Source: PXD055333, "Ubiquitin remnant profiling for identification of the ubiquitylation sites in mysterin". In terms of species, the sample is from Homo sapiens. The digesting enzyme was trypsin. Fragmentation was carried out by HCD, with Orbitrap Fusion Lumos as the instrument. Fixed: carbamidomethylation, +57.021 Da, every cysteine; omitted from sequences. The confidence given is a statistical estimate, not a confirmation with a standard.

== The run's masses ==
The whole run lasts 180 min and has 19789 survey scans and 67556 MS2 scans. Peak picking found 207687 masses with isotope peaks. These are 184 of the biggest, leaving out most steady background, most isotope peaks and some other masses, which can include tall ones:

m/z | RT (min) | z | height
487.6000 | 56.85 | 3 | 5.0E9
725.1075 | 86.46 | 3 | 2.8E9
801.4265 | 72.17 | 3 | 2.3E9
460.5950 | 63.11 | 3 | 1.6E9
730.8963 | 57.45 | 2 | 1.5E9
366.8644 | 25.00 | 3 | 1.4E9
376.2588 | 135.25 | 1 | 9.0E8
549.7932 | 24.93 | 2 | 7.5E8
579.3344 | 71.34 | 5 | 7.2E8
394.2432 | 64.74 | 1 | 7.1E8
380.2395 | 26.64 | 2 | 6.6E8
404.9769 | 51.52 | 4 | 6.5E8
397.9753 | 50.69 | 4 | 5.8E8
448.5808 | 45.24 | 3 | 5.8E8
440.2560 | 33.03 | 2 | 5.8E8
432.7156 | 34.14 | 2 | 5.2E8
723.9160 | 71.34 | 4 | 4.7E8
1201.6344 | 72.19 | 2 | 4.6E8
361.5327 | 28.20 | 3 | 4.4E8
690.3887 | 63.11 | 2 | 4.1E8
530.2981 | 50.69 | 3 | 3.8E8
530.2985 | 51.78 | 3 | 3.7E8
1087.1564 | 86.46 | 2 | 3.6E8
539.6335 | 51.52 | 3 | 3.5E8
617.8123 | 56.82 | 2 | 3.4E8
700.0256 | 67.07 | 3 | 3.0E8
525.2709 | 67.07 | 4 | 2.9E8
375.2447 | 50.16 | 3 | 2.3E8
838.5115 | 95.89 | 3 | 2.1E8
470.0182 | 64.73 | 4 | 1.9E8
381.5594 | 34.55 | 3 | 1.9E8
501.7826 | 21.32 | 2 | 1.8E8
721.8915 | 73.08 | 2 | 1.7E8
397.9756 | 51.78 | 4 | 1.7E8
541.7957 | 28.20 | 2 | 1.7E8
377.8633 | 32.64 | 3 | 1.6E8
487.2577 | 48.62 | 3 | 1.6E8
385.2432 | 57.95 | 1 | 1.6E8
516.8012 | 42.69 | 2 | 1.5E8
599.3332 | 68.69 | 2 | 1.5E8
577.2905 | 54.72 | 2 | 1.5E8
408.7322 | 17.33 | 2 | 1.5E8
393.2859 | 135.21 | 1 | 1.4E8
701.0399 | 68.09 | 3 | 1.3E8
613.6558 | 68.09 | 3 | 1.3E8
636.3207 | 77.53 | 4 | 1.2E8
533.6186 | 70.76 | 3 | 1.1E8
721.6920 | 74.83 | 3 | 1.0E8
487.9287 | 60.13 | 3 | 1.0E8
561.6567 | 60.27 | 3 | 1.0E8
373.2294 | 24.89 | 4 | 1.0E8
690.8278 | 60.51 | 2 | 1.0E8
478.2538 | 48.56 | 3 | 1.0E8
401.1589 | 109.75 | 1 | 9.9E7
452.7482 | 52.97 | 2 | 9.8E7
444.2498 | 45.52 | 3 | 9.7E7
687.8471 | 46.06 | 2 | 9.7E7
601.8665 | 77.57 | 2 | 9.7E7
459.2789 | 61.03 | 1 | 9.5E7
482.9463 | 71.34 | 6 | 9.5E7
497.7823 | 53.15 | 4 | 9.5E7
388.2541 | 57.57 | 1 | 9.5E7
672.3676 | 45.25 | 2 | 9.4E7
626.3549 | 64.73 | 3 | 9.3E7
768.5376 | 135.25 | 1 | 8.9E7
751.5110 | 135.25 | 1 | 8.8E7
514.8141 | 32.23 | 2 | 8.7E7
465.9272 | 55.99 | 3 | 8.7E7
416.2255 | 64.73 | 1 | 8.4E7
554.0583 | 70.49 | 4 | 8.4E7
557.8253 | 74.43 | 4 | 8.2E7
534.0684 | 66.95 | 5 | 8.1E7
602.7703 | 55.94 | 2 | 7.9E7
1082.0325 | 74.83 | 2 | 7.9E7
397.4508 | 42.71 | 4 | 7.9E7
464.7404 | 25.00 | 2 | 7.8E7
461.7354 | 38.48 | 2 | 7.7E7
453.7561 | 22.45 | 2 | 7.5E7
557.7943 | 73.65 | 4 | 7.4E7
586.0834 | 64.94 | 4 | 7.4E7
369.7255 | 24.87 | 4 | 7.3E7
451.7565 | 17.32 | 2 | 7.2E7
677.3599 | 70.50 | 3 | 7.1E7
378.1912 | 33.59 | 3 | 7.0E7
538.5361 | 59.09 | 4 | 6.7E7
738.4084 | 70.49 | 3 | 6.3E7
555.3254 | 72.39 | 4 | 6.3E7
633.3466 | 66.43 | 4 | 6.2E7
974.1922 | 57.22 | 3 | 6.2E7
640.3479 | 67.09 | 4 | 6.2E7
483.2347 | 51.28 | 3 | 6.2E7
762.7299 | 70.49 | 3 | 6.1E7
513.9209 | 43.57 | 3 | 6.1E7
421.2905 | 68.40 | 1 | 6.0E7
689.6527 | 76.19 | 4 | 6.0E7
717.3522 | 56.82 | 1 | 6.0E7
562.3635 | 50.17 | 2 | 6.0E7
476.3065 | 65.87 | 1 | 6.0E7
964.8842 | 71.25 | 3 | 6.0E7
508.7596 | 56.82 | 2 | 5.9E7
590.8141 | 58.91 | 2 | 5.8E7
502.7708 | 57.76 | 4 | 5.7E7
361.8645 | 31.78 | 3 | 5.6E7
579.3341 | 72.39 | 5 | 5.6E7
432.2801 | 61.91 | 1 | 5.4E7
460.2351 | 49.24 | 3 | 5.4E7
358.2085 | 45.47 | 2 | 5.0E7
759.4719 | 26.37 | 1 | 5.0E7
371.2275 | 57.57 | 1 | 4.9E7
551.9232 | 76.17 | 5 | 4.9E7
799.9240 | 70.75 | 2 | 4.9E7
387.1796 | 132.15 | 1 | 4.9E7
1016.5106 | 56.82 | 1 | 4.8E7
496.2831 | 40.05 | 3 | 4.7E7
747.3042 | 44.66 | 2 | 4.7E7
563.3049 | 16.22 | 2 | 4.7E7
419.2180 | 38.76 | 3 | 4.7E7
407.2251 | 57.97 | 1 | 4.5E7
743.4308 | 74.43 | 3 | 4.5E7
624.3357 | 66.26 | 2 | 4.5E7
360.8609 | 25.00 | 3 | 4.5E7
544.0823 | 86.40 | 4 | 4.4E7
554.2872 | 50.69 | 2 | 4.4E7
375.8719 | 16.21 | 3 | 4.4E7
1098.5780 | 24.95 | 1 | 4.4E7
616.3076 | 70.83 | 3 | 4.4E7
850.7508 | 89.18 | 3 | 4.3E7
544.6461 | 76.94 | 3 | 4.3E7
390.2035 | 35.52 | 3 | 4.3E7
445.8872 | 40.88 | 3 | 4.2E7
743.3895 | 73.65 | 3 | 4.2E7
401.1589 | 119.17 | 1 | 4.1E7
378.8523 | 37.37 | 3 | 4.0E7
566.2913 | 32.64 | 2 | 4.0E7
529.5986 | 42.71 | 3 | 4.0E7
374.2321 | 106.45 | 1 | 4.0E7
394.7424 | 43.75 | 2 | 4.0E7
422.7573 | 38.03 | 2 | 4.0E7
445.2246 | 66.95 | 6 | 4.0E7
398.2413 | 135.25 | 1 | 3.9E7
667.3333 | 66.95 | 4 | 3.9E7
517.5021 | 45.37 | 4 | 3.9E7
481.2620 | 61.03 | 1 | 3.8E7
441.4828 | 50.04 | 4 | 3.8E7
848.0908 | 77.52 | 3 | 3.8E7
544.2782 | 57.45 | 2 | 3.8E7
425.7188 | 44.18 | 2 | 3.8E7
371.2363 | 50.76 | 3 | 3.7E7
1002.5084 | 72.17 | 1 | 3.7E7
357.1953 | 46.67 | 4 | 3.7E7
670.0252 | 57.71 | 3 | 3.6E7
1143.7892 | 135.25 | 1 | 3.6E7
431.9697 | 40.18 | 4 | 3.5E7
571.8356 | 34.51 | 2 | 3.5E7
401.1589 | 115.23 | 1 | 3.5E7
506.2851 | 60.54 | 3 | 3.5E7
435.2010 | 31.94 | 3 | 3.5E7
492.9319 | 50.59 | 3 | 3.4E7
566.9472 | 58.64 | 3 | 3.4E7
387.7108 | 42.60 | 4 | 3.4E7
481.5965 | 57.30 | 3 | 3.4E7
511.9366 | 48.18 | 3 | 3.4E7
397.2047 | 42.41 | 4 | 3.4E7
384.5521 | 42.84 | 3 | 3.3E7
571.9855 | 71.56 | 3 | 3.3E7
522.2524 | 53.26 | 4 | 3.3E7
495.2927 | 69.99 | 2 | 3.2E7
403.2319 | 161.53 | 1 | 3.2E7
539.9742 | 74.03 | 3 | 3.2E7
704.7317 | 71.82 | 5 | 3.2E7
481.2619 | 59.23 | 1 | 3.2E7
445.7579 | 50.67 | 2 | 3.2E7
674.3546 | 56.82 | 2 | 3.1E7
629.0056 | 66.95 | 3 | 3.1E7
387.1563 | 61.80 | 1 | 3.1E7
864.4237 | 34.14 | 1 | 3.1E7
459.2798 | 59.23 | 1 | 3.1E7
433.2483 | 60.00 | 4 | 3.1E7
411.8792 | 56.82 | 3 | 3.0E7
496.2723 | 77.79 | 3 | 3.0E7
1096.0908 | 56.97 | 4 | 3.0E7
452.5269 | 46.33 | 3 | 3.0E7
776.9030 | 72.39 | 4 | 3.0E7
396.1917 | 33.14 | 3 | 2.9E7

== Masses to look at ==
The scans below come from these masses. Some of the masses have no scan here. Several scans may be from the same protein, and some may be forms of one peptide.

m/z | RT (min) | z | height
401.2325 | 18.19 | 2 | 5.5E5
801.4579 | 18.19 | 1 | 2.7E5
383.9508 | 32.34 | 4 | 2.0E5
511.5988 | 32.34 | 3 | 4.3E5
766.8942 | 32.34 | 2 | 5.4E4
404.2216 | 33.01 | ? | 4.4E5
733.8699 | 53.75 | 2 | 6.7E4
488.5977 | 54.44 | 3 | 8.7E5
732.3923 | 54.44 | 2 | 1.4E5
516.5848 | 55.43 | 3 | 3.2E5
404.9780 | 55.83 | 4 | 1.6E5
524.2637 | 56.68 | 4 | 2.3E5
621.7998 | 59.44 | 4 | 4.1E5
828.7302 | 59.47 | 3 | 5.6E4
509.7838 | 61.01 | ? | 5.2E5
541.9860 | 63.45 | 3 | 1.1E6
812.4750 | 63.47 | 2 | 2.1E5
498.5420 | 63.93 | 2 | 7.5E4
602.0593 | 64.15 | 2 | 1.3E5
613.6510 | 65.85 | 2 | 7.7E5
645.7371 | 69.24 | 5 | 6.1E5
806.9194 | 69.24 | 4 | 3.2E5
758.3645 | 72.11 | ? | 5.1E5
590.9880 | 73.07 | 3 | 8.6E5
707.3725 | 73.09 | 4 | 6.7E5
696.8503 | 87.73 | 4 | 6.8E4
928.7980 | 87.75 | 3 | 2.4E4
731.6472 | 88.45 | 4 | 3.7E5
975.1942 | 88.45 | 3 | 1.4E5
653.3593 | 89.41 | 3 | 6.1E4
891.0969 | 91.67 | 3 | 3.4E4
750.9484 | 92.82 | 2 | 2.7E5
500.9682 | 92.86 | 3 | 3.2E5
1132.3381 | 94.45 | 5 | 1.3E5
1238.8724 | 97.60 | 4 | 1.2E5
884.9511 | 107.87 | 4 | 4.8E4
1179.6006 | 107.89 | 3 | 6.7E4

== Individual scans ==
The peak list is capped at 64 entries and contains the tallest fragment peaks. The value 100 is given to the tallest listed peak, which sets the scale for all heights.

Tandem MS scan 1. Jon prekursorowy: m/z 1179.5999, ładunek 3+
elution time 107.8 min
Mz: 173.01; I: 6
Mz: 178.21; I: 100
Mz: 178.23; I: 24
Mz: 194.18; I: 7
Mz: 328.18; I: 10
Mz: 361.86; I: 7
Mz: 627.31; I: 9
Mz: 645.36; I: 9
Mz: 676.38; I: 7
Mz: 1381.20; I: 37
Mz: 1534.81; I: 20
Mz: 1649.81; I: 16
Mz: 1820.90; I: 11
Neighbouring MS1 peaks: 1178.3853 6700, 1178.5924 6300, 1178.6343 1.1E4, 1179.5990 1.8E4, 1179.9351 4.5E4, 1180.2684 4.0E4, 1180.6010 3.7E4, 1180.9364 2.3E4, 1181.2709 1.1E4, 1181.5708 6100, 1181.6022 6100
Putative peptide: VIDVFAMPQSGTGVSVEAVDPVFQAK[+114.0429]MLDMLK - 0.55 / none of these - 0.45
From: 26S proteasome non-ATPase regulatory subunit 14 (PSMD14, O00487), if the peptide is right
Labelled peaks: 328.18 (b3), 645.36 (b6), 1381.20 (y25(2+)), 1534.81 (y12), 1649.81 (y13)

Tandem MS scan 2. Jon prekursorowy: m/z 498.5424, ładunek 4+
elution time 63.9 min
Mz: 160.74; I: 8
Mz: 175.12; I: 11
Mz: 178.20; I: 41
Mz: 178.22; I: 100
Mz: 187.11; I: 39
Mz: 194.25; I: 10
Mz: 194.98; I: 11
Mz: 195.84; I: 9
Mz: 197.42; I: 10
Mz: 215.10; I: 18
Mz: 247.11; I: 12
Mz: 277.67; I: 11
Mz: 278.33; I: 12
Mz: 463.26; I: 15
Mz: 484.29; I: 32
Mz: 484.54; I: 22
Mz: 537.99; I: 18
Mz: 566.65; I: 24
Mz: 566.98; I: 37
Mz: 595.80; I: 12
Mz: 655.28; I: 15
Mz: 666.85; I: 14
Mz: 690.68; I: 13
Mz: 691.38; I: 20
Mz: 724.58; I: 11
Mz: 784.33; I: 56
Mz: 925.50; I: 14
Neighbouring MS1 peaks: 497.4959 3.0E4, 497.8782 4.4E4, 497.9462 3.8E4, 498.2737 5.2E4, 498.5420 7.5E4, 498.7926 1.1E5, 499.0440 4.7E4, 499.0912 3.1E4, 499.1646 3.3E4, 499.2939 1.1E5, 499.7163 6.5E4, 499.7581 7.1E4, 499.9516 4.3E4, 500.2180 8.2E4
Putative peptide: K[+114.0429]HPLHLLIPHGAFQIR - 0.60 / none of these - 0.40
From: RNA ligase 1 (RLIG1, Q8N999), if the peptide is right
Labelled peaks: 175.12 (y1), 463.26 (y8(2+)), 537.99 (y14(3+)), 925.50 (y8)

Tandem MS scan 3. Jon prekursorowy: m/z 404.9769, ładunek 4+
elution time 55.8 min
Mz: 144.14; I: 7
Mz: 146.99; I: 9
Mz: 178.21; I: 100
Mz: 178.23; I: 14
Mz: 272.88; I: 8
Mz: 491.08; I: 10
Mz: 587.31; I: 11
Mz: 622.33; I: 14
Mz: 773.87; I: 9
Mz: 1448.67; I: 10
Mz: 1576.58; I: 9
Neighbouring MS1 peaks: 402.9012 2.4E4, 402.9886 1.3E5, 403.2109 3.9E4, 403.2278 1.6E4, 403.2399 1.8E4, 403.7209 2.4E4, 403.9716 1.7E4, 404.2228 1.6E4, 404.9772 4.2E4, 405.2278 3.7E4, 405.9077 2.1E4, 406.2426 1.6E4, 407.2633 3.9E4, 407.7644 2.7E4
Putative peptide: FLLINRNEENRAK - 0.50 / none of these - 0.50
From: Solute carrier family 2, facilitated glucose transporter member 1 (SLC2A1, P11166), if the peptide is right
Labelled peaks: 622.33 (b10(2+))

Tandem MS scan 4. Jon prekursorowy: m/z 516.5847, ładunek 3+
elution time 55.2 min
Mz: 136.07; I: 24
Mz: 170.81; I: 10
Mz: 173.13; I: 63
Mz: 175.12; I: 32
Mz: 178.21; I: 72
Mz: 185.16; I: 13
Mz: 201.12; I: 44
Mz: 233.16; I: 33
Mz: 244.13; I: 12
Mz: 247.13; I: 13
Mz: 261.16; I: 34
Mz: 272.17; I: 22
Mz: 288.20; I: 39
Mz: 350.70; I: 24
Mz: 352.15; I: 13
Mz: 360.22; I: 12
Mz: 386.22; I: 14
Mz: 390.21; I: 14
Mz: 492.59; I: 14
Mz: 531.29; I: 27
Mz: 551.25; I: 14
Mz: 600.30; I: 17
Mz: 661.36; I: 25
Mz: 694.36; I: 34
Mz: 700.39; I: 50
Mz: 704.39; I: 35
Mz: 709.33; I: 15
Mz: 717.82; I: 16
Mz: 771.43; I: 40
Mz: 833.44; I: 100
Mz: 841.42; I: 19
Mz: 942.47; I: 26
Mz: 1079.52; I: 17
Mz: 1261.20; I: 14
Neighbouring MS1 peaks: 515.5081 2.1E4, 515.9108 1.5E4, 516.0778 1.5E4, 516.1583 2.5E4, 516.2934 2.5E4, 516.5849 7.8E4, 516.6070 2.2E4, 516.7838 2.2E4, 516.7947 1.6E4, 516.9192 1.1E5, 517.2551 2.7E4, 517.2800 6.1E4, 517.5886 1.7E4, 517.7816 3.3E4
Putative peptide: no reliable match

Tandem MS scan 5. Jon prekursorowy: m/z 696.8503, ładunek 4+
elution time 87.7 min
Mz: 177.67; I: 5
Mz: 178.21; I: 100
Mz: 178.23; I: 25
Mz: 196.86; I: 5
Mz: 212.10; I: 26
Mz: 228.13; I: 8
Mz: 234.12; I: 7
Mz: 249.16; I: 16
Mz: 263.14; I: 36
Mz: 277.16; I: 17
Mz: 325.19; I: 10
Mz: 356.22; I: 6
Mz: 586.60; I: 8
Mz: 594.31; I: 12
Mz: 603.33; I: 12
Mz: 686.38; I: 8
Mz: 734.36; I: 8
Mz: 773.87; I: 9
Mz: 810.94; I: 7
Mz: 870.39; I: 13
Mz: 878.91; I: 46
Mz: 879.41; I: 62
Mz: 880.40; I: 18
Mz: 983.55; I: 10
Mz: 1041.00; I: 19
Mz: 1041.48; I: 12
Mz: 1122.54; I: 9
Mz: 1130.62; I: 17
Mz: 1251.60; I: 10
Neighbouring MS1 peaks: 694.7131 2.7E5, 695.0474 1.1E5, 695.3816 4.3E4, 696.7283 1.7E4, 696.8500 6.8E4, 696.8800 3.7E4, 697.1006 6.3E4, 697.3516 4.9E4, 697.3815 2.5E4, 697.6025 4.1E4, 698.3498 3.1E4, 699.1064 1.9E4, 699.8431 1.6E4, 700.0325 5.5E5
Putative peptide: YILNVTPNLPNFFEK[+114.0429]NGDFHYK - 0.90
From: Dual specificity protein phosphatase 9 (DUSP9, Q99956)
Labelled peaks: 249.16 (a2), 277.16 (b2), 325.19 (internal PNL), 594.31 (y4), 686.38 (b6-H2O), 870.39 (y13-NH3(2+)), 878.91 (y13(2+)), 879.41 (y13(2+) iso1), 880.40 (y7), 1041.00 (y16(2+)), 1122.54 (y8), 1251.60 (y9)

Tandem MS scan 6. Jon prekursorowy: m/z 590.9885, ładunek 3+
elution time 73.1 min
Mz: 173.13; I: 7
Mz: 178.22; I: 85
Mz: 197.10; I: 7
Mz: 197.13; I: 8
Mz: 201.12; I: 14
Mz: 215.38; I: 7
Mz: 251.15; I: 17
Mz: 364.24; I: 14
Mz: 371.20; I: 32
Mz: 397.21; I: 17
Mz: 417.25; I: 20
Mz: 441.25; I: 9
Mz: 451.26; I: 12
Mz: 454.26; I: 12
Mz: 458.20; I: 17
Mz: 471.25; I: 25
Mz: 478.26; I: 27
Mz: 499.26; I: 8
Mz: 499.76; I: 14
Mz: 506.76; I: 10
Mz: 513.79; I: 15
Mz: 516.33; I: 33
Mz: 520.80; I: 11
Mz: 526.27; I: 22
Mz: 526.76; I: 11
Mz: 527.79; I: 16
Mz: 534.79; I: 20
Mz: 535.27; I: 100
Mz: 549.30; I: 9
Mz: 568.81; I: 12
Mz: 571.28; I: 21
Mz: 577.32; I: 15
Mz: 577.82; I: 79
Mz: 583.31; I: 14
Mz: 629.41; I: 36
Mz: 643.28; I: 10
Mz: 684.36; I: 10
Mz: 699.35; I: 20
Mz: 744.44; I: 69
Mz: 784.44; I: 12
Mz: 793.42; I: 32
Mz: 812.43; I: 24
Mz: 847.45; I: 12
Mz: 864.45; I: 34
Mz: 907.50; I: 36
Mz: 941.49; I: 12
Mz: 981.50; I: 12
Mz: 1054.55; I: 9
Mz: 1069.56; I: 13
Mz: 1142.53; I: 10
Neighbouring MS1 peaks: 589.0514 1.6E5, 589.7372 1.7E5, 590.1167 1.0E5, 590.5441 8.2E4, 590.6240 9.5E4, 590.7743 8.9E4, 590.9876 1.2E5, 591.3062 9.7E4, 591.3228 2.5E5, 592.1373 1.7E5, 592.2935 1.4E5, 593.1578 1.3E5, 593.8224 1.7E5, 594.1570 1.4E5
Putative peptide: LHLSLNDAYDLVK[+114.0429]R - 0.99
From: Dual specificity protein phosphatase 9 (DUSP9, Q99956)
Labelled peaks: 251.15 (b2), 364.24 (b3), 397.21 (b7(2+)), 417.25 (y2), 451.26 (b4), 454.26 (y6(2+)), 516.33 (y3), 629.41 (y4), 744.44 (y5), 793.42 (b7), 864.45 (b8), 907.50 (y6), 1142.53 (b10)

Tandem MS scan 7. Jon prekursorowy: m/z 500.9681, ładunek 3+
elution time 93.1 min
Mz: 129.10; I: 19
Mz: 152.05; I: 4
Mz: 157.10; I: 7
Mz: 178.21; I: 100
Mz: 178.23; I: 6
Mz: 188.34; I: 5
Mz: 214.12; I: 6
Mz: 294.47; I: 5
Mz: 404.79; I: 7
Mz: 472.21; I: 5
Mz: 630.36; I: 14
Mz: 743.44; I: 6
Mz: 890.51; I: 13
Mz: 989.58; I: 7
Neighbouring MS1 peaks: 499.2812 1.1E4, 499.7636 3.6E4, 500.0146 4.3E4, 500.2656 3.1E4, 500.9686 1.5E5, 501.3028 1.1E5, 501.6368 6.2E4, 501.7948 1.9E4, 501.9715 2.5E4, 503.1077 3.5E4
Putative peptide: GVLK[+114.0429]VFLENVIR - 0.90
From: Histone H4 (H4C1, P62805)
Labelled peaks: 129.10 (a2), 157.10 (b2), 630.36 (y5), 743.44 (y6), 890.51 (y7), 989.58 (y8)

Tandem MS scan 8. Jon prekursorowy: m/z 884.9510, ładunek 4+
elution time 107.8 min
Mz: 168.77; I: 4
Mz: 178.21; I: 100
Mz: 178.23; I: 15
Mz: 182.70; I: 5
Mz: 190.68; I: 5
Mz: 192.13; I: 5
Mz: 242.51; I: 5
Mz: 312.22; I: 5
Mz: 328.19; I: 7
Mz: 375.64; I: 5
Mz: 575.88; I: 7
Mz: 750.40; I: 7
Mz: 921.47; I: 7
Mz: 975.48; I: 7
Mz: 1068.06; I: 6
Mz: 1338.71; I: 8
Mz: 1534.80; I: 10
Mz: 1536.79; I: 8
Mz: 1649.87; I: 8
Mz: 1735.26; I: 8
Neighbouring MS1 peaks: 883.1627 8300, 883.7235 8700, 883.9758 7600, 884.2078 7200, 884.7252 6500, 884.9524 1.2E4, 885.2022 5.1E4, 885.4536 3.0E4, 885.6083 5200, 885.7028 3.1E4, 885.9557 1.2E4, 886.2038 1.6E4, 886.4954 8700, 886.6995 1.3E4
Putative peptide: VIDVFAMPQSGTGVSVEAVDPVFQAK[+114.0429]MLDMLK - 0.60 / none of these - 0.40
From: 26S proteasome non-ATPase regulatory subunit 14 (PSMD14, O00487), if the peptide is right
Labelled peaks: 328.19 (b3), 750.40 (y6), 1068.06 (y18(2+)), 1338.71 (y10), 1534.80 (y12), 1649.87 (y13)

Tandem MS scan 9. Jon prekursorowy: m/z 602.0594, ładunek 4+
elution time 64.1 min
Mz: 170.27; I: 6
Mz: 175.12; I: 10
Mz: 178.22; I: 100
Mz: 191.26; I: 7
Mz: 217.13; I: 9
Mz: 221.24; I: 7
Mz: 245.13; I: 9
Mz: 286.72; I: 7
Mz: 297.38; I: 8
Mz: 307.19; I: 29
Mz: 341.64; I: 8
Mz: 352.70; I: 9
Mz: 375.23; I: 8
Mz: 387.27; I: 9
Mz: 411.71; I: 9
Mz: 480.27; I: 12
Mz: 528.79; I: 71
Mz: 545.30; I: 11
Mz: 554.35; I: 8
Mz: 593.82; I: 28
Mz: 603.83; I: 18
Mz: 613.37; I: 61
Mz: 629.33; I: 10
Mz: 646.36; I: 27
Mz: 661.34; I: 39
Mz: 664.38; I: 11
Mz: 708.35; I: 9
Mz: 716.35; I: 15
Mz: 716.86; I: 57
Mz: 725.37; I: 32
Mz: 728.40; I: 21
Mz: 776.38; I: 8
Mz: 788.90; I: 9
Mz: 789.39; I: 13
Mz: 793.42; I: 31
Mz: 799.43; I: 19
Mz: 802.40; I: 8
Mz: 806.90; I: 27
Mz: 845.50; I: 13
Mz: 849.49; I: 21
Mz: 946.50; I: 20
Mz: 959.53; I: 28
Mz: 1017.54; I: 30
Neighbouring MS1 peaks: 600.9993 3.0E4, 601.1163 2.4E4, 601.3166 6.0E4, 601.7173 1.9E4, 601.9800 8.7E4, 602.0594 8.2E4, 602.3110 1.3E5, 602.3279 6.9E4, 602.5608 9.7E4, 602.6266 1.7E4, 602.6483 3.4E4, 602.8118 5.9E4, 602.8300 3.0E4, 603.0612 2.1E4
Putative peptide: KFLQEFYQDDELGKK[+114.0429]QFK - 0.60 / KFLQEFYQDDELGKKQFK[+114.0429] - 0.25 / KFLQEFYQDDELGK[+114.0429]KQFK - 0.05
From: DNA replication licensing factor MCM7 (MCM7, P33993)
Labelled peaks (top candidate): 603.83 (y9(2+)), 629.33 (b5-NH3), 646.36 (b5), 661.34 (y10(2+)), 664.38 (y4), 716.35 (y11-H2O(2+)), 716.86 (y11-NH3(2+)), 725.37 (y11(2+)), 793.42 (b6), 806.90 (y12(2+)), 849.49 (y6)

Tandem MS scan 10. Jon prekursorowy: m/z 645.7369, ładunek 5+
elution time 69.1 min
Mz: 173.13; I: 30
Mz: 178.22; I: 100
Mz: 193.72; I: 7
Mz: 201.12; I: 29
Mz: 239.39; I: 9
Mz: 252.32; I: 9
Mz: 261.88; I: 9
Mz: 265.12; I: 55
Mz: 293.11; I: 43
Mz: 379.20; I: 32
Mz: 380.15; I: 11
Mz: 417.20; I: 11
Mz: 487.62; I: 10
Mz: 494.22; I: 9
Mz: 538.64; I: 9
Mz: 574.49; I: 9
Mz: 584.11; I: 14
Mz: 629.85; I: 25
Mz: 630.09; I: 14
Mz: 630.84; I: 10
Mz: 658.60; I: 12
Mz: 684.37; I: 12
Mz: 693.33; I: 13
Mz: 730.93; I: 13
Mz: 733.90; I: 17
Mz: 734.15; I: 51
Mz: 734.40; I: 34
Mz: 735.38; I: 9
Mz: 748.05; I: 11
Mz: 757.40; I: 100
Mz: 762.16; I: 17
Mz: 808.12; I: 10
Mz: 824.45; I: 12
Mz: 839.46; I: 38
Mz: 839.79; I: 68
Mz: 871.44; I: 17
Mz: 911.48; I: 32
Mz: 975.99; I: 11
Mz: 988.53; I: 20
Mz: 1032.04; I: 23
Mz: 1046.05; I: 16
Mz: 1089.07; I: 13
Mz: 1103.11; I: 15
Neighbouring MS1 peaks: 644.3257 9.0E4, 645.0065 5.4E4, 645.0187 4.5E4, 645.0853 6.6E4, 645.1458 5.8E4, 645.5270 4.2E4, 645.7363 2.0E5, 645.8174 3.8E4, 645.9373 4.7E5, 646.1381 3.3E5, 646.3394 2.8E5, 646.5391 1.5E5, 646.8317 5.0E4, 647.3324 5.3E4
Putative peptide: YESLTDPSKLDSGK[+114.0429]ELHINLIPNKQDR - 0.90
From: Heat shock protein HSP 90-alpha (HSP90AA1, P07900)
Labelled peaks: 265.12 (a2), 293.11 (b2), 379.20 (y6(2+)), 380.15 (b3), 487.62 (y12(3+)), 730.93 (y12(2+)), 735.38 (y18(3+)), 748.05 (b19(3+)), 757.40 (y6), 839.46 (y21(3+)), 839.79 (y21(3+) iso1), 911.48 (y23(3+)), 988.53 (y16(2+)), 1046.05 (y17(2+))

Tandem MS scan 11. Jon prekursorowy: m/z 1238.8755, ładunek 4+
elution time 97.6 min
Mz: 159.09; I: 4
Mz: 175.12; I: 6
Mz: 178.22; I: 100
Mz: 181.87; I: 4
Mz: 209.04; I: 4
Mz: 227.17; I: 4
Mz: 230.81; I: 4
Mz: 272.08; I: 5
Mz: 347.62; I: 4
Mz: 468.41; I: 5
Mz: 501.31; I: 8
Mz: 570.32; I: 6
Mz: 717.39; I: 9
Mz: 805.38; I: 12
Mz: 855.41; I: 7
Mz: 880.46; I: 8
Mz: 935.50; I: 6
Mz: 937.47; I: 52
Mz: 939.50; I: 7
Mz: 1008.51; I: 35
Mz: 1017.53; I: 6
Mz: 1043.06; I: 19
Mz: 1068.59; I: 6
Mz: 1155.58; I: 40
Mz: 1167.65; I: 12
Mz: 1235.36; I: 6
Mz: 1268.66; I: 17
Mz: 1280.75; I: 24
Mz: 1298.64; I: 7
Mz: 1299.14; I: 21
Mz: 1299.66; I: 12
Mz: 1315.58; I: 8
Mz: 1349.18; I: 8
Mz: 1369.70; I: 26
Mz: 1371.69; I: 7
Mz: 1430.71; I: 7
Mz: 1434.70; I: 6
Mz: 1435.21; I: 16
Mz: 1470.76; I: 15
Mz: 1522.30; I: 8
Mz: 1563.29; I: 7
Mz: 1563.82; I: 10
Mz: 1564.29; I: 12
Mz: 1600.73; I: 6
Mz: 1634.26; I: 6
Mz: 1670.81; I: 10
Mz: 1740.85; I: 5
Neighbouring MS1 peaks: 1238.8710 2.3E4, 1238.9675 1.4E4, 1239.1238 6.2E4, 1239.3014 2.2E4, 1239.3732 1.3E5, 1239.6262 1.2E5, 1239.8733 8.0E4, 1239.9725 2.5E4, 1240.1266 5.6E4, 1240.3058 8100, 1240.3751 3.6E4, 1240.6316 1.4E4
Putative peptide: no confident match

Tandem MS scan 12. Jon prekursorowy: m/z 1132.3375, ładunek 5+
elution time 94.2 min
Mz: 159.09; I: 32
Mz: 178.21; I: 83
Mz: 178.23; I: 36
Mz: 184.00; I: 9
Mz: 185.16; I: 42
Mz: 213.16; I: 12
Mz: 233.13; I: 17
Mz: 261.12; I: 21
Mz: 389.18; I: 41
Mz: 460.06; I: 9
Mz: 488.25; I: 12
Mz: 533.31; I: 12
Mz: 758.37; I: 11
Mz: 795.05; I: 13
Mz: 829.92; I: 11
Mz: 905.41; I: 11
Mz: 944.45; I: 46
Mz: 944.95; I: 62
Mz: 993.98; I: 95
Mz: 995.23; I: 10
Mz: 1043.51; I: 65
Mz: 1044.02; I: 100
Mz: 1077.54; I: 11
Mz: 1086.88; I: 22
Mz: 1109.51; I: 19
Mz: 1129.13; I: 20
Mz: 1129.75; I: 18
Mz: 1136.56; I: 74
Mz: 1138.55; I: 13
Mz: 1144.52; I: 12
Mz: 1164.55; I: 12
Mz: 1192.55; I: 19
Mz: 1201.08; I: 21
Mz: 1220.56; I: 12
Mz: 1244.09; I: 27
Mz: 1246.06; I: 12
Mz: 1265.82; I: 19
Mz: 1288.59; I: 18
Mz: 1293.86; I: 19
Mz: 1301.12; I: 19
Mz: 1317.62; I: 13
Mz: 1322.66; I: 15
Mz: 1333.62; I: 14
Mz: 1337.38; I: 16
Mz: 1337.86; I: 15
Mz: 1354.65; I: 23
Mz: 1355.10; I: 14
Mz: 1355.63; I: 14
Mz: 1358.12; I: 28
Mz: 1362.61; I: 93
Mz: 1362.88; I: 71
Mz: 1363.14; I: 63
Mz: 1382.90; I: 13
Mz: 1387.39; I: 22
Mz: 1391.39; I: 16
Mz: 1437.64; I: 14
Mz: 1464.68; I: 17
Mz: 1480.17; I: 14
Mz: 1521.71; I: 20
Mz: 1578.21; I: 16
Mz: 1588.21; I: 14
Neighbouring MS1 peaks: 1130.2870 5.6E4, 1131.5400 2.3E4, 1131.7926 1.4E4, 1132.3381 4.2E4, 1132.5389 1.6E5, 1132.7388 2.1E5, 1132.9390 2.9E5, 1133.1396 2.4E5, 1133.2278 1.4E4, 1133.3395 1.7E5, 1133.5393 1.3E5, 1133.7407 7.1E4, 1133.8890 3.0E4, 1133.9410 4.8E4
Putative peptide: unassigned

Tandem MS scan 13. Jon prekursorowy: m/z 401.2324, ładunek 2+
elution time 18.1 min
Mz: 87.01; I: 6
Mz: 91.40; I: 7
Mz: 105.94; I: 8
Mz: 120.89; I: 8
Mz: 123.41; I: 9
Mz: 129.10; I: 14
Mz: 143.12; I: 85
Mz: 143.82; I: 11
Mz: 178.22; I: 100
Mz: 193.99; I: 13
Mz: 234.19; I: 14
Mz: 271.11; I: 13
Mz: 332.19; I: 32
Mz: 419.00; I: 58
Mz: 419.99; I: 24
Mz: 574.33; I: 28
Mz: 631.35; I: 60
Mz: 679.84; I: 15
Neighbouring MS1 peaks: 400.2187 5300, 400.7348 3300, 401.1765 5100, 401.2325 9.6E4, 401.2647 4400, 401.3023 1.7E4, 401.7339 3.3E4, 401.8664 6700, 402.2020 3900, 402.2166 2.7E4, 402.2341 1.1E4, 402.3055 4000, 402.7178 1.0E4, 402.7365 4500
Putative peptide: GLGK[+114.0429]GGAK - 0.90
From: Histone H4 (H4C1, P62805) (or a close relative)
Labelled peaks: 129.10 (y1-H2O), 143.12 (a2), 332.19 (y4), 574.33 (y5), 631.35 (y6)

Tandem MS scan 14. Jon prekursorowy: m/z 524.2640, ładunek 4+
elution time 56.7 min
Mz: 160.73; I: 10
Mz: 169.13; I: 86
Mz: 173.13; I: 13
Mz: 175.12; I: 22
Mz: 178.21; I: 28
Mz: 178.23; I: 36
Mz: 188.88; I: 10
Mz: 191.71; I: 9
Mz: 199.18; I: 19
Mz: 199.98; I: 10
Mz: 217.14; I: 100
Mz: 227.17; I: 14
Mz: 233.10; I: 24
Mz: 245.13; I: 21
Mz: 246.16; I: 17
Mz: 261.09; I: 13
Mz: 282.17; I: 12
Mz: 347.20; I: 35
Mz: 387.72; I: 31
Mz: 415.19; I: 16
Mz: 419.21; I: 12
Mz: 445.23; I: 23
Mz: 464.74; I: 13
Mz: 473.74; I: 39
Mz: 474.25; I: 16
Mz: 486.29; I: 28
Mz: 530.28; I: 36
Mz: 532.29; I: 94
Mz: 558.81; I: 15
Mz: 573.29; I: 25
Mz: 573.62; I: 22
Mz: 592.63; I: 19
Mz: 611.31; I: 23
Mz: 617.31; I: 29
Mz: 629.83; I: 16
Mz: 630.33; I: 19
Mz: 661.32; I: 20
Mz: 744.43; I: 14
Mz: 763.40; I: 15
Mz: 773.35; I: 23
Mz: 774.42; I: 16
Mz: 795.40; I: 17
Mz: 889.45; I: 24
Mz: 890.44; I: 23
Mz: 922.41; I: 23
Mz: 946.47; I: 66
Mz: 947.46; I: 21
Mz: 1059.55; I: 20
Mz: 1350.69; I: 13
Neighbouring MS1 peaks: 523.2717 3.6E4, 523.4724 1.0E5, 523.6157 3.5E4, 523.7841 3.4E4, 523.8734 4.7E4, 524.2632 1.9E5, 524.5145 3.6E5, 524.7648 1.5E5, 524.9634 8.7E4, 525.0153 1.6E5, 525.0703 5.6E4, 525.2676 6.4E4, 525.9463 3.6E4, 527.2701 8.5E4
Putative peptide: LMEMSKDSLLGDK[+114.0429]GQTAR - 0.99
From: DNA replication licensing factor MCM7 (MCM7, P33993)
Labelled peaks: 175.12 (y1), 199.18 (internal LL-CO), 217.14 (a2), 227.17 (internal LL), 233.10 (internal ME-CO), 245.13 (b2), 246.16 (y2), 261.09 (internal ME), 347.20 (y3), 387.72 (y6(2+)), 415.19 (internal GDK[+114.0429]), 445.23 (y7(2+)), 464.74 (y8-H2O(2+)), 473.74 (y8(2+)), 530.28 (y9(2+)), 532.29 (y5), 617.31 (y16(3+)), 630.33 (y11(2+)), 773.35 (b13-NH3(2+)), 774.42 (y6), 795.40 (y14(2+)), 889.45 (y7), 922.41 (b8), 946.47 (y8), 1059.55 (y9)

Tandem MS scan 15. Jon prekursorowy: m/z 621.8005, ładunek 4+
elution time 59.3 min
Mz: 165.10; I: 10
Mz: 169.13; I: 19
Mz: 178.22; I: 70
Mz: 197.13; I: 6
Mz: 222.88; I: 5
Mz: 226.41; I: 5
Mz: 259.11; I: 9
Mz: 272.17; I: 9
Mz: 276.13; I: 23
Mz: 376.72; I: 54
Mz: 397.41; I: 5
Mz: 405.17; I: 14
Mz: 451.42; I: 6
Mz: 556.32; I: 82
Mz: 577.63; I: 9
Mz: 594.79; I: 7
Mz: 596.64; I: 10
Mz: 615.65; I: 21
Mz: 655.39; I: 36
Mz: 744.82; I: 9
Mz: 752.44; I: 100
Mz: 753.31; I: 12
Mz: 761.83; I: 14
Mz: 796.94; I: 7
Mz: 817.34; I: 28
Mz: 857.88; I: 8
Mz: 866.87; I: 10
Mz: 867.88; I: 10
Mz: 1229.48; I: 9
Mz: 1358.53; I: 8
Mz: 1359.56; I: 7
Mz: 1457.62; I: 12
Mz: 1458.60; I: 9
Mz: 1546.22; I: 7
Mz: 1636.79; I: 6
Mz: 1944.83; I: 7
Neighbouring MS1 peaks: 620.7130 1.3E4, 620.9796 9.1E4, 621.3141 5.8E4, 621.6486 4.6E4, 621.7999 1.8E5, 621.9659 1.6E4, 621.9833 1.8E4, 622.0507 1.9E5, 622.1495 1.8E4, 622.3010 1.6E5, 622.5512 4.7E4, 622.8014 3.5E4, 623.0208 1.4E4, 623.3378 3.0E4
Putative peptide: FQEMK[+114.0429]MQEHSDQVPVGNIPR - 0.90
From: DNA replication licensing factor MCM7 (MCM7, P33993)
Labelled peaks: 169.13 (internal VP-CO), 197.13 (internal VP), 259.11 (b2-NH3), 272.17 (y2), 276.13 (b2), 376.72 (y7(2+)), 405.17 (b3), 556.32 (y5), 655.39 (y6), 752.44 (y7), 753.31 (b11(2+)), 817.34 (b12(2+)), 857.88 (b13-H2O(2+)), 866.87 (b13(2+))

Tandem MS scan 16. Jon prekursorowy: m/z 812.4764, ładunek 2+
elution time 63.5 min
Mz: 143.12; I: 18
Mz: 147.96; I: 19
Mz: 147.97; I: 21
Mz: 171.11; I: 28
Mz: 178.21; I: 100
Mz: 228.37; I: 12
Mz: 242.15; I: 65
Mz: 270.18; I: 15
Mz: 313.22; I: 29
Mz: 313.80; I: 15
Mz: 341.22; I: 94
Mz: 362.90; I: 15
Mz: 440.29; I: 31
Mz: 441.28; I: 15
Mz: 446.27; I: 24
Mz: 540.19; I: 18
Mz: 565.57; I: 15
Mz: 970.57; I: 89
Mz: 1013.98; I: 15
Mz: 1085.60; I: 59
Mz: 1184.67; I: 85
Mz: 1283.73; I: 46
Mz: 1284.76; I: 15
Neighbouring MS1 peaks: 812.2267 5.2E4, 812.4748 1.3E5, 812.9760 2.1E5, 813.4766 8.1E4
Putative peptide: AVAVVVDPIQSVK[+114.0429]GK - 0.90 / AVAVVVDPIQSVKGK[+114.0429] - 0.10
From: 26S proteasome non-ATPase regulatory subunit 14 (PSMD14, O00487)
Labelled peaks (top candidate): 143.12 (a2), 171.11 (b2), 242.15 (b3), 270.18 (internal VAV), 313.22 (a4), 341.22 (b4), 440.29 (b5), 446.27 (y3), 970.57 (y8), 1085.60 (y9), 1184.67 (y10), 1283.73 (y11)

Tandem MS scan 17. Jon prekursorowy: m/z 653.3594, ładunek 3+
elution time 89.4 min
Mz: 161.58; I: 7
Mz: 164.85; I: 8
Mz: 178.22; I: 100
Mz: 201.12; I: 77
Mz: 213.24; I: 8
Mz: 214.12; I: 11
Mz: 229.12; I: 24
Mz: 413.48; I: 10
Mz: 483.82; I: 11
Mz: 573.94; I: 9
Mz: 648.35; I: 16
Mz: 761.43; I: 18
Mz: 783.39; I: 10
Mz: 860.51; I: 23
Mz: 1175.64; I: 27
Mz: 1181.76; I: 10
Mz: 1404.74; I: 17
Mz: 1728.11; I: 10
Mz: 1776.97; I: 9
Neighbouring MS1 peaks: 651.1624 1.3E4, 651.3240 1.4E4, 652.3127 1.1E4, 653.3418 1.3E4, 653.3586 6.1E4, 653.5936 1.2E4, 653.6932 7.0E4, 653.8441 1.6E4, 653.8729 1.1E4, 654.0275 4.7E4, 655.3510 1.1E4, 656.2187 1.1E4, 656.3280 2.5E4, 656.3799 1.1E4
Putative peptide: DIVNIDISEVVIK[+114.0429]QMK - 0.85 / none of these - 0.15
From: eEF1A lysine and N-terminal methyltransferase (METTL13, Q8N6R0)
Labelled peaks: 201.12 (a2), 214.12 (internal VN), 229.12 (b2), 648.35 (y4), 761.43 (y5), 860.51 (y6), 1175.64 (y9)

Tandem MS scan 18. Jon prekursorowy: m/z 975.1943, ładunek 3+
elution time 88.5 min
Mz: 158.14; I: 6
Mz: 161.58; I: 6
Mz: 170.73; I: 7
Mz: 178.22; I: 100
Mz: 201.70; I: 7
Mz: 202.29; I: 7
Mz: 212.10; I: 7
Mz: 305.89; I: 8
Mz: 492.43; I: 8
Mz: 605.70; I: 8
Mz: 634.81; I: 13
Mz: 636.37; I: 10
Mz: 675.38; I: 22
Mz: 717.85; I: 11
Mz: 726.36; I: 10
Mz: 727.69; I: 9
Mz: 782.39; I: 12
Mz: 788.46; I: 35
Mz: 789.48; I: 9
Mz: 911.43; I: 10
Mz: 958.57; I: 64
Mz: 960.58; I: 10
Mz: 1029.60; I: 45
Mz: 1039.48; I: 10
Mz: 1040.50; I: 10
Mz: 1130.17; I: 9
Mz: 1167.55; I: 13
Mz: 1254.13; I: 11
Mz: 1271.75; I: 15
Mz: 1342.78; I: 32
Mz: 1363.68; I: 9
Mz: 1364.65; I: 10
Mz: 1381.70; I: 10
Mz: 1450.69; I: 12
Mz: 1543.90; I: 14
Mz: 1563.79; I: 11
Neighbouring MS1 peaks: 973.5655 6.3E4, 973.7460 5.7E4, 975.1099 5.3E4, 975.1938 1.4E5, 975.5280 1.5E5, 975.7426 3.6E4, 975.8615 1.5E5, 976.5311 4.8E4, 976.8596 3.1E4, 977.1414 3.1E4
Putative peptide: TAIHEVMEQQTISIAK[+114.0429]AGILTTLNAR - 0.90
From: DNA replication licensing factor MCM7 (MCM7, P33993)
Labelled peaks: 634.81 (b11(2+)), 636.37 (y11(2+)), 675.38 (y6), 782.39 (b7), 788.46 (y7), 911.43 (b8), 958.57 (y9), 1029.60 (y10), 1039.48 (b9), 1167.55 (b10), 1271.75 (y11), 1342.78 (y12), 1363.68 (b12-H2O), 1364.65 (b12-NH3), 1381.70 (b12), 1450.69 (b13-H2O), 1563.79 (b14-H2O)

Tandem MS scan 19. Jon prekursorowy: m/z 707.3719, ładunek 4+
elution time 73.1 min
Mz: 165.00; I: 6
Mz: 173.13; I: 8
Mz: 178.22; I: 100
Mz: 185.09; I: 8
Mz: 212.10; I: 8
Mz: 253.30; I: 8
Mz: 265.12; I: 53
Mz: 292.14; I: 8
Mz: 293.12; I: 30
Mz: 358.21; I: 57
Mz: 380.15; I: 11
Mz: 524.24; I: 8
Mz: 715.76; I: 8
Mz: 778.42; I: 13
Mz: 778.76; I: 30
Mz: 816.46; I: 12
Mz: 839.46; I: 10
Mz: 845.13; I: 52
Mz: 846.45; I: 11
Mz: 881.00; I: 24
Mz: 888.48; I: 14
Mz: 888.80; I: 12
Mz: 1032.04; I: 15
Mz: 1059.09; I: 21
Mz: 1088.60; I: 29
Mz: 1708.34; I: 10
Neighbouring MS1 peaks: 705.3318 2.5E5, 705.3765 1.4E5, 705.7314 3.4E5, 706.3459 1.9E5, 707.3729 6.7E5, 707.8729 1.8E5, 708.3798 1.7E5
Putative peptide: YESLTDPSKLDSGK[+114.0429]ELHINLIPNK selected as M+1 - 0.65 / YESLTDPSK[+114.0429]LDSGKELHINLIPNK selected as M+1 - 0.20 / none of these - 0.15
From: Heat shock protein HSP 90-alpha (HSP90AA1, P07900) (or a close relative)
Labelled peaks (top candidate): 185.09 (internal PS), 212.10 (internal PN), 265.12 (a2), 293.12 (b2), 358.21 (y3), 380.15 (b3), 778.42 (y20(3+)), 778.76 (y20(3+) iso1), 845.13 (y22(3+)), 846.45 (y14(2+)), 1059.09 (y18(2+))

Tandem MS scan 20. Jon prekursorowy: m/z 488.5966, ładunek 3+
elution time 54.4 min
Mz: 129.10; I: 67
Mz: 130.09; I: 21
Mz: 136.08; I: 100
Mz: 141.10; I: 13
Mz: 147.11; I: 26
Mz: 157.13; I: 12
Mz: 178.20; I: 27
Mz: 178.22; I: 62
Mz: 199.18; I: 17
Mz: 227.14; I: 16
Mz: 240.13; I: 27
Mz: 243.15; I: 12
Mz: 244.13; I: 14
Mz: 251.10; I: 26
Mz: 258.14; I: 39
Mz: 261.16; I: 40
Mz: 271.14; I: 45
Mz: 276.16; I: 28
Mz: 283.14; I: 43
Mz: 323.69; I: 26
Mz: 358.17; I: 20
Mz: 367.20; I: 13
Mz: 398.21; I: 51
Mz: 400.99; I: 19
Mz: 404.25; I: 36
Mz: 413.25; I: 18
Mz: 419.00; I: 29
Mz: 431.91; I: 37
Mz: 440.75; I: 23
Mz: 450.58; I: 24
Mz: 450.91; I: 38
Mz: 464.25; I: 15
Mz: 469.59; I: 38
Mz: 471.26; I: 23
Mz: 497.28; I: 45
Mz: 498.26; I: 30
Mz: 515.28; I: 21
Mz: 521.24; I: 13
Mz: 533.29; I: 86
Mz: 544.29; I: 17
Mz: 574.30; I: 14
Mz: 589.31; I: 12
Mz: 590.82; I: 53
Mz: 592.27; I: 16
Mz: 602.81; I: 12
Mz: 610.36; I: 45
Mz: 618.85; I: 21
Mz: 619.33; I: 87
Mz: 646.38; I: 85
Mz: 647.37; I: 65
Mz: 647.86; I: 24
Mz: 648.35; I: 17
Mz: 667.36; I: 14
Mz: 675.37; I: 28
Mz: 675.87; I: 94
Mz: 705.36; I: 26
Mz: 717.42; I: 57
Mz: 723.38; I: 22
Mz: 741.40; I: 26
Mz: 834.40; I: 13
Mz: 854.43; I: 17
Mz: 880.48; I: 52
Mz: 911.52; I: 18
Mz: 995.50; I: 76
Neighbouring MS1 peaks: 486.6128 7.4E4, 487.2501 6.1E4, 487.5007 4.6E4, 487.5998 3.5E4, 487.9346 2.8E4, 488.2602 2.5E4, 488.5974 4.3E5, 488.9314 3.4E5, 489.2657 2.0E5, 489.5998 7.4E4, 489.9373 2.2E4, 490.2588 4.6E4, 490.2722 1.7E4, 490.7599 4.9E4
Putative peptide: [+42.0106]-ALK[+114.0429]DYALEKEK - 0.99
From: DNA replication licensing factor MCM7 (MCM7, P33993)
Labelled peaks: 129.10 (y1-H2O), 130.09 (y1-NH3), 136.08 (imm(Y)), 147.11 (y1), 227.14 (b2), 258.14 (y2-H2O), 276.16 (y2), 323.69 (y5(2+)), 358.17 (internal K[+114.0429]D), 404.25 (y3), 440.75 (y7(2+)), 450.91 (y10(3+)), 471.26 (internal LK[+114.0429]D), 498.26 (y8(2+)), 515.28 (y4-H2O), 521.24 (internal K[+114.0429]DY), 533.29 (y4), 619.33 (y9(2+)), 646.38 (y5), 667.36 (y10-NH3(2+)), 675.87 (y10(2+)), 717.42 (y6), 880.48 (y7), 995.50 (y8)

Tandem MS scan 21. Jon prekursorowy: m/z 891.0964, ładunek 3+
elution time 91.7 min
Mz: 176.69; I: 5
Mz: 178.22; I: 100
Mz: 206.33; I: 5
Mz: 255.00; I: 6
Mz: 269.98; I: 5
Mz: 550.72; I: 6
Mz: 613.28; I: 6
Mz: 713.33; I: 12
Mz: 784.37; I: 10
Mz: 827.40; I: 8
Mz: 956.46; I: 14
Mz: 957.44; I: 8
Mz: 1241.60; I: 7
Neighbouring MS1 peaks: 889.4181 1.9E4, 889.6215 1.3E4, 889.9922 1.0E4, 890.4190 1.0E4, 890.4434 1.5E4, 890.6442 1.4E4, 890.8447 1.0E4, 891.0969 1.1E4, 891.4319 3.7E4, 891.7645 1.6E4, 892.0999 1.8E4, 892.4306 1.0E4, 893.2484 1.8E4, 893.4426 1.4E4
Putative peptide: EK[+114.0429]QPMVPESLADYITAAYVEM[+15.9949]R - 0.60 / none of these - 0.40
From: DNA replication licensing factor MCM7 (MCM7, P33993), if the peptide is right
Labelled peaks: 613.28 (internal PESLAD), 713.33 (y5), 784.37 (y6), 827.40 (b6), 956.46 (y8)

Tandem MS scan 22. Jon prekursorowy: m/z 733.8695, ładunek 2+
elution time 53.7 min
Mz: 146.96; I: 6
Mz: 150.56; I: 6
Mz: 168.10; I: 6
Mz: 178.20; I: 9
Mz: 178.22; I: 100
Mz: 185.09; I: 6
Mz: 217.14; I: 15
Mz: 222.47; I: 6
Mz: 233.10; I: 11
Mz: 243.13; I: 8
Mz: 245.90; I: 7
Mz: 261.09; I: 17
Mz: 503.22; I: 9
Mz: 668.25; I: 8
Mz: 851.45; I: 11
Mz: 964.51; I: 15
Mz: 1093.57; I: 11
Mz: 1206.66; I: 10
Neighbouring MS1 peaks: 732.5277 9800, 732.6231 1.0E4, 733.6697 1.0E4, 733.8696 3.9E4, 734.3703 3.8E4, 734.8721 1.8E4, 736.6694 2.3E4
Putative peptide: EMLELAK[+114.0429]NYNK - 0.80 / EMLELAKNYNK[+114.0429] - 0.10
From: 26S proteasome non-ATPase regulatory subunit 14 (PSMD14, O00487)
Labelled peaks (top candidate): 233.10 (a2), 261.09 (b2), 503.22 (b4), 851.45 (y6), 964.51 (y7), 1093.57 (y8), 1206.66 (y9)

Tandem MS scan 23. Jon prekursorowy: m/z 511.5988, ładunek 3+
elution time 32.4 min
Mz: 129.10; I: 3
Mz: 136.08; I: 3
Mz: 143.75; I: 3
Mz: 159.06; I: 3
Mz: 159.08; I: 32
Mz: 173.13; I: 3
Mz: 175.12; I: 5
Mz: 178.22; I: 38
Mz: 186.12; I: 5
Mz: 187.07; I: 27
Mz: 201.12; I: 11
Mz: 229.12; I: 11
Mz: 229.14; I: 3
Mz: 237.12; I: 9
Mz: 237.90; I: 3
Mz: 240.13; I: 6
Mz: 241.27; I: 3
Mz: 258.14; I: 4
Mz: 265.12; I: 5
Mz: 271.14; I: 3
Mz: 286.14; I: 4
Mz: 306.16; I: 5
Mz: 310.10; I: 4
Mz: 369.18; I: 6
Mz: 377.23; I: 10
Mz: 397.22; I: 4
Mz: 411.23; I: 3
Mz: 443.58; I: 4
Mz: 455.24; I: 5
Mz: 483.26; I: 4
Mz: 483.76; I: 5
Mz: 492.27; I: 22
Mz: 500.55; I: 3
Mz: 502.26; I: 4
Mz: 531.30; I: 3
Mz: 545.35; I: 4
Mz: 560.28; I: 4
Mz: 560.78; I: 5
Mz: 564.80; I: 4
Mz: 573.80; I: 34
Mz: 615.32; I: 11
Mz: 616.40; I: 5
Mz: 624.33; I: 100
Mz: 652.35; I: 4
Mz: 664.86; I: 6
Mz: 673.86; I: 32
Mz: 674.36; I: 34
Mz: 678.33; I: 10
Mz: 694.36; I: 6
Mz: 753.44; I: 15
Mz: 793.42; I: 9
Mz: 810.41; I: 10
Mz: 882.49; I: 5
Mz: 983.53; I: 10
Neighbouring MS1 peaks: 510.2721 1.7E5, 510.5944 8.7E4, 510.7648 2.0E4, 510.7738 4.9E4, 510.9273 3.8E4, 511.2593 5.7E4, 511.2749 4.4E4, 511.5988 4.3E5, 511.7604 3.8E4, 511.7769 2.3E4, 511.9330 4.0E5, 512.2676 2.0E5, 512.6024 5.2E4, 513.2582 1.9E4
Putative peptide: DAVTYTEHAK[+114.0429]RK - 0.90 / DAVTYTEHAKRK[+114.0429] - 0.05
From: Histone H4 (H4C1, P62805)
Labelled peaks (top candidate): 129.10 (y1-H2O), 136.08 (imm(Y)), 159.08 (a2), 173.13 (internal VT-CO), 187.07 (b2), 201.12 (internal VT), 237.12 (internal TY-CO), 258.14 (a3), 265.12 (internal TY), 286.14 (b3), 369.18 (b4-H2O), 377.23 (y5(2+)), 483.26 (y7-H2O(2+)), 483.76 (y7-NH3(2+)), 492.27 (y7(2+)), 545.35 (y3), 564.80 (y8-H2O(2+)), 573.80 (y8(2+)), 615.32 (y9-H2O(2+)), 624.33 (y9(2+)), 664.86 (y10-H2O(2+)), 673.86 (y10(2+)), 674.36 (y10(2+) iso1), 753.44 (y5), 882.49 (y6), 983.53 (y7)

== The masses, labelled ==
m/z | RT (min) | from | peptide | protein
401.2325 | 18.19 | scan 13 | GLGK[+114.0429]GGAK | H4C1 (or a close relative)
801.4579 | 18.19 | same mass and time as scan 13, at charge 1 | GLGK[+114.0429]GGAK | H4C1 (or a close relative)
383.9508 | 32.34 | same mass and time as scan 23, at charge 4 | DAVTYTEHAK[+114.0429]RK (site uncertain) | H4C1
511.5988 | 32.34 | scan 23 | DAVTYTEHAK[+114.0429]RK (site uncertain) | H4C1
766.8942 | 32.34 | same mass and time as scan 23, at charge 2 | DAVTYTEHAK[+114.0429]RK (site uncertain) | H4C1
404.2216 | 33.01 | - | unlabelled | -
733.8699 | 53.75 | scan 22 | EMLELAK[+114.0429]NYNK (site uncertain) | PSMD14
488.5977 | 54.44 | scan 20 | [+42.0106]-ALK[+114.0429]DYALEKEK | MCM7
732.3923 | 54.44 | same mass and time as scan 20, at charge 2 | [+42.0106]-ALK[+114.0429]DYALEKEK | MCM7
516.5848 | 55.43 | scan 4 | unlabelled | -
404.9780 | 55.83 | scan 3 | FLLINRNEENRAK (uncertain) | SLC2A1, if the peptide is right
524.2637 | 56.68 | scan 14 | LMEMSKDSLLGDK[+114.0429]GQTAR | MCM7
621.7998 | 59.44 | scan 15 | FQEMK[+114.0429]MQEHSDQVPVGNIPR | MCM7
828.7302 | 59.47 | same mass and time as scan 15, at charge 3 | FQEMK[+114.0429]MQEHSDQVPVGNIPR | MCM7
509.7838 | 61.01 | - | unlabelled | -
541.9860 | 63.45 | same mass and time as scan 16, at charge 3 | AVAVVVDPIQSVK[+114.0429]GK (site uncertain) | PSMD14
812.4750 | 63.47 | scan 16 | AVAVVVDPIQSVK[+114.0429]GK (site uncertain) | PSMD14
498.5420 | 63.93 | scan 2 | K[+114.0429]HPLHLLIPHGAFQIR (uncertain) | RLIG1, if the peptide is right
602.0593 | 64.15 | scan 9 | KFLQEFYQDDELGKK[+114.0429]QFK (site uncertain) | MCM7
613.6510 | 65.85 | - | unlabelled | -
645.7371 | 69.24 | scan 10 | YESLTDPSKLDSGK[+114.0429]ELHINLIPNKQDR | HSP90AA1
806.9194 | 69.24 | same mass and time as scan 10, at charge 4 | YESLTDPSKLDSGK[+114.0429]ELHINLIPNKQDR | HSP90AA1
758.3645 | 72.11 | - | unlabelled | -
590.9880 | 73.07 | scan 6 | LHLSLNDAYDLVK[+114.0429]R | DUSP9
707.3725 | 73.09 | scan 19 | YESLTDPSKLDSGK[+114.0429]ELHINLIPNK selected as M+1 (site uncertain) | HSP90AA1 (or a close relative)
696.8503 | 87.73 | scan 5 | YILNVTPNLPNFFEK[+114.0429]NGDFHYK | DUSP9
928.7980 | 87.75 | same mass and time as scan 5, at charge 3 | YILNVTPNLPNFFEK[+114.0429]NGDFHYK | DUSP9
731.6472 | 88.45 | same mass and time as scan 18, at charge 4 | TAIHEVMEQQTISIAK[+114.0429]AGILTTLNAR | MCM7
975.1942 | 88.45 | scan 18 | TAIHEVMEQQTISIAK[+114.0429]AGILTTLNAR | MCM7
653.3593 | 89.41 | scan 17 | DIVNIDISEVVIK[+114.0429]QMK | METTL13
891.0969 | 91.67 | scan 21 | EK[+114.0429]QPMVPESLADYITAAYVEM[+15.9949]R (uncertain) | MCM7, if the peptide is right
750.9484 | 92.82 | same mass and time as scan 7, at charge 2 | GVLK[+114.0429]VFLENVIR | H4C1
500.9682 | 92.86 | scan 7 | GVLK[+114.0429]VFLENVIR | H4C1
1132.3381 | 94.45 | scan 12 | unlabelled | -
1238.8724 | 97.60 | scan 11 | unlabelled | -
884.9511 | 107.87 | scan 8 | VIDVFAMPQSGTGVSVEAVDPVFQAK[+114.0429]MLDMLK (uncertain) | PSMD14, if the peptide is right
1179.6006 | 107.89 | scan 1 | VIDVFAMPQSGTGVSVEAVDPVFQAK[+114.0429]MLDMLK (uncertain) | PSMD14, if the peptide is right

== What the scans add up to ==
- Scans 5 and 6: 2 peptides of Dual specificity protein phosphatase 9 (DUSP9, Q99956). These scans cover residues 232-253 and 309-322 of its 384 residues.
- Scans 7, 13 and 23: 3 peptides of Histone H4 (H4C1, P62805). These scans cover residues 10-17 and 57-80 of its 103 residues. 1 of the peptides could also come from a close relative.
- Scans 9, 14, 15, 18 and 20: 5 peptides of DNA replication licensing factor MCM7 (MCM7, P33993). These scans cover residues 2-12, 15-32, 232-251, 456-481 and 636-653 of its 719 residues. Scan 21 may belong here too.
- Scans 10 and 19: 2 peptides of Heat shock protein HSP 90-alpha (HSP90AA1, P07900). These scans cover residues 61-87 of its 732 residues. 1 of the peptides could also come from a close relative.
- Scans 16 and 22: 2 peptides of 26S proteasome non-ATPase regulatory subunit 14 (PSMD14, O00487). These scans cover residues 140-154 and 247-257 of its 310 residues. Scans 1 and 8 may belong here too.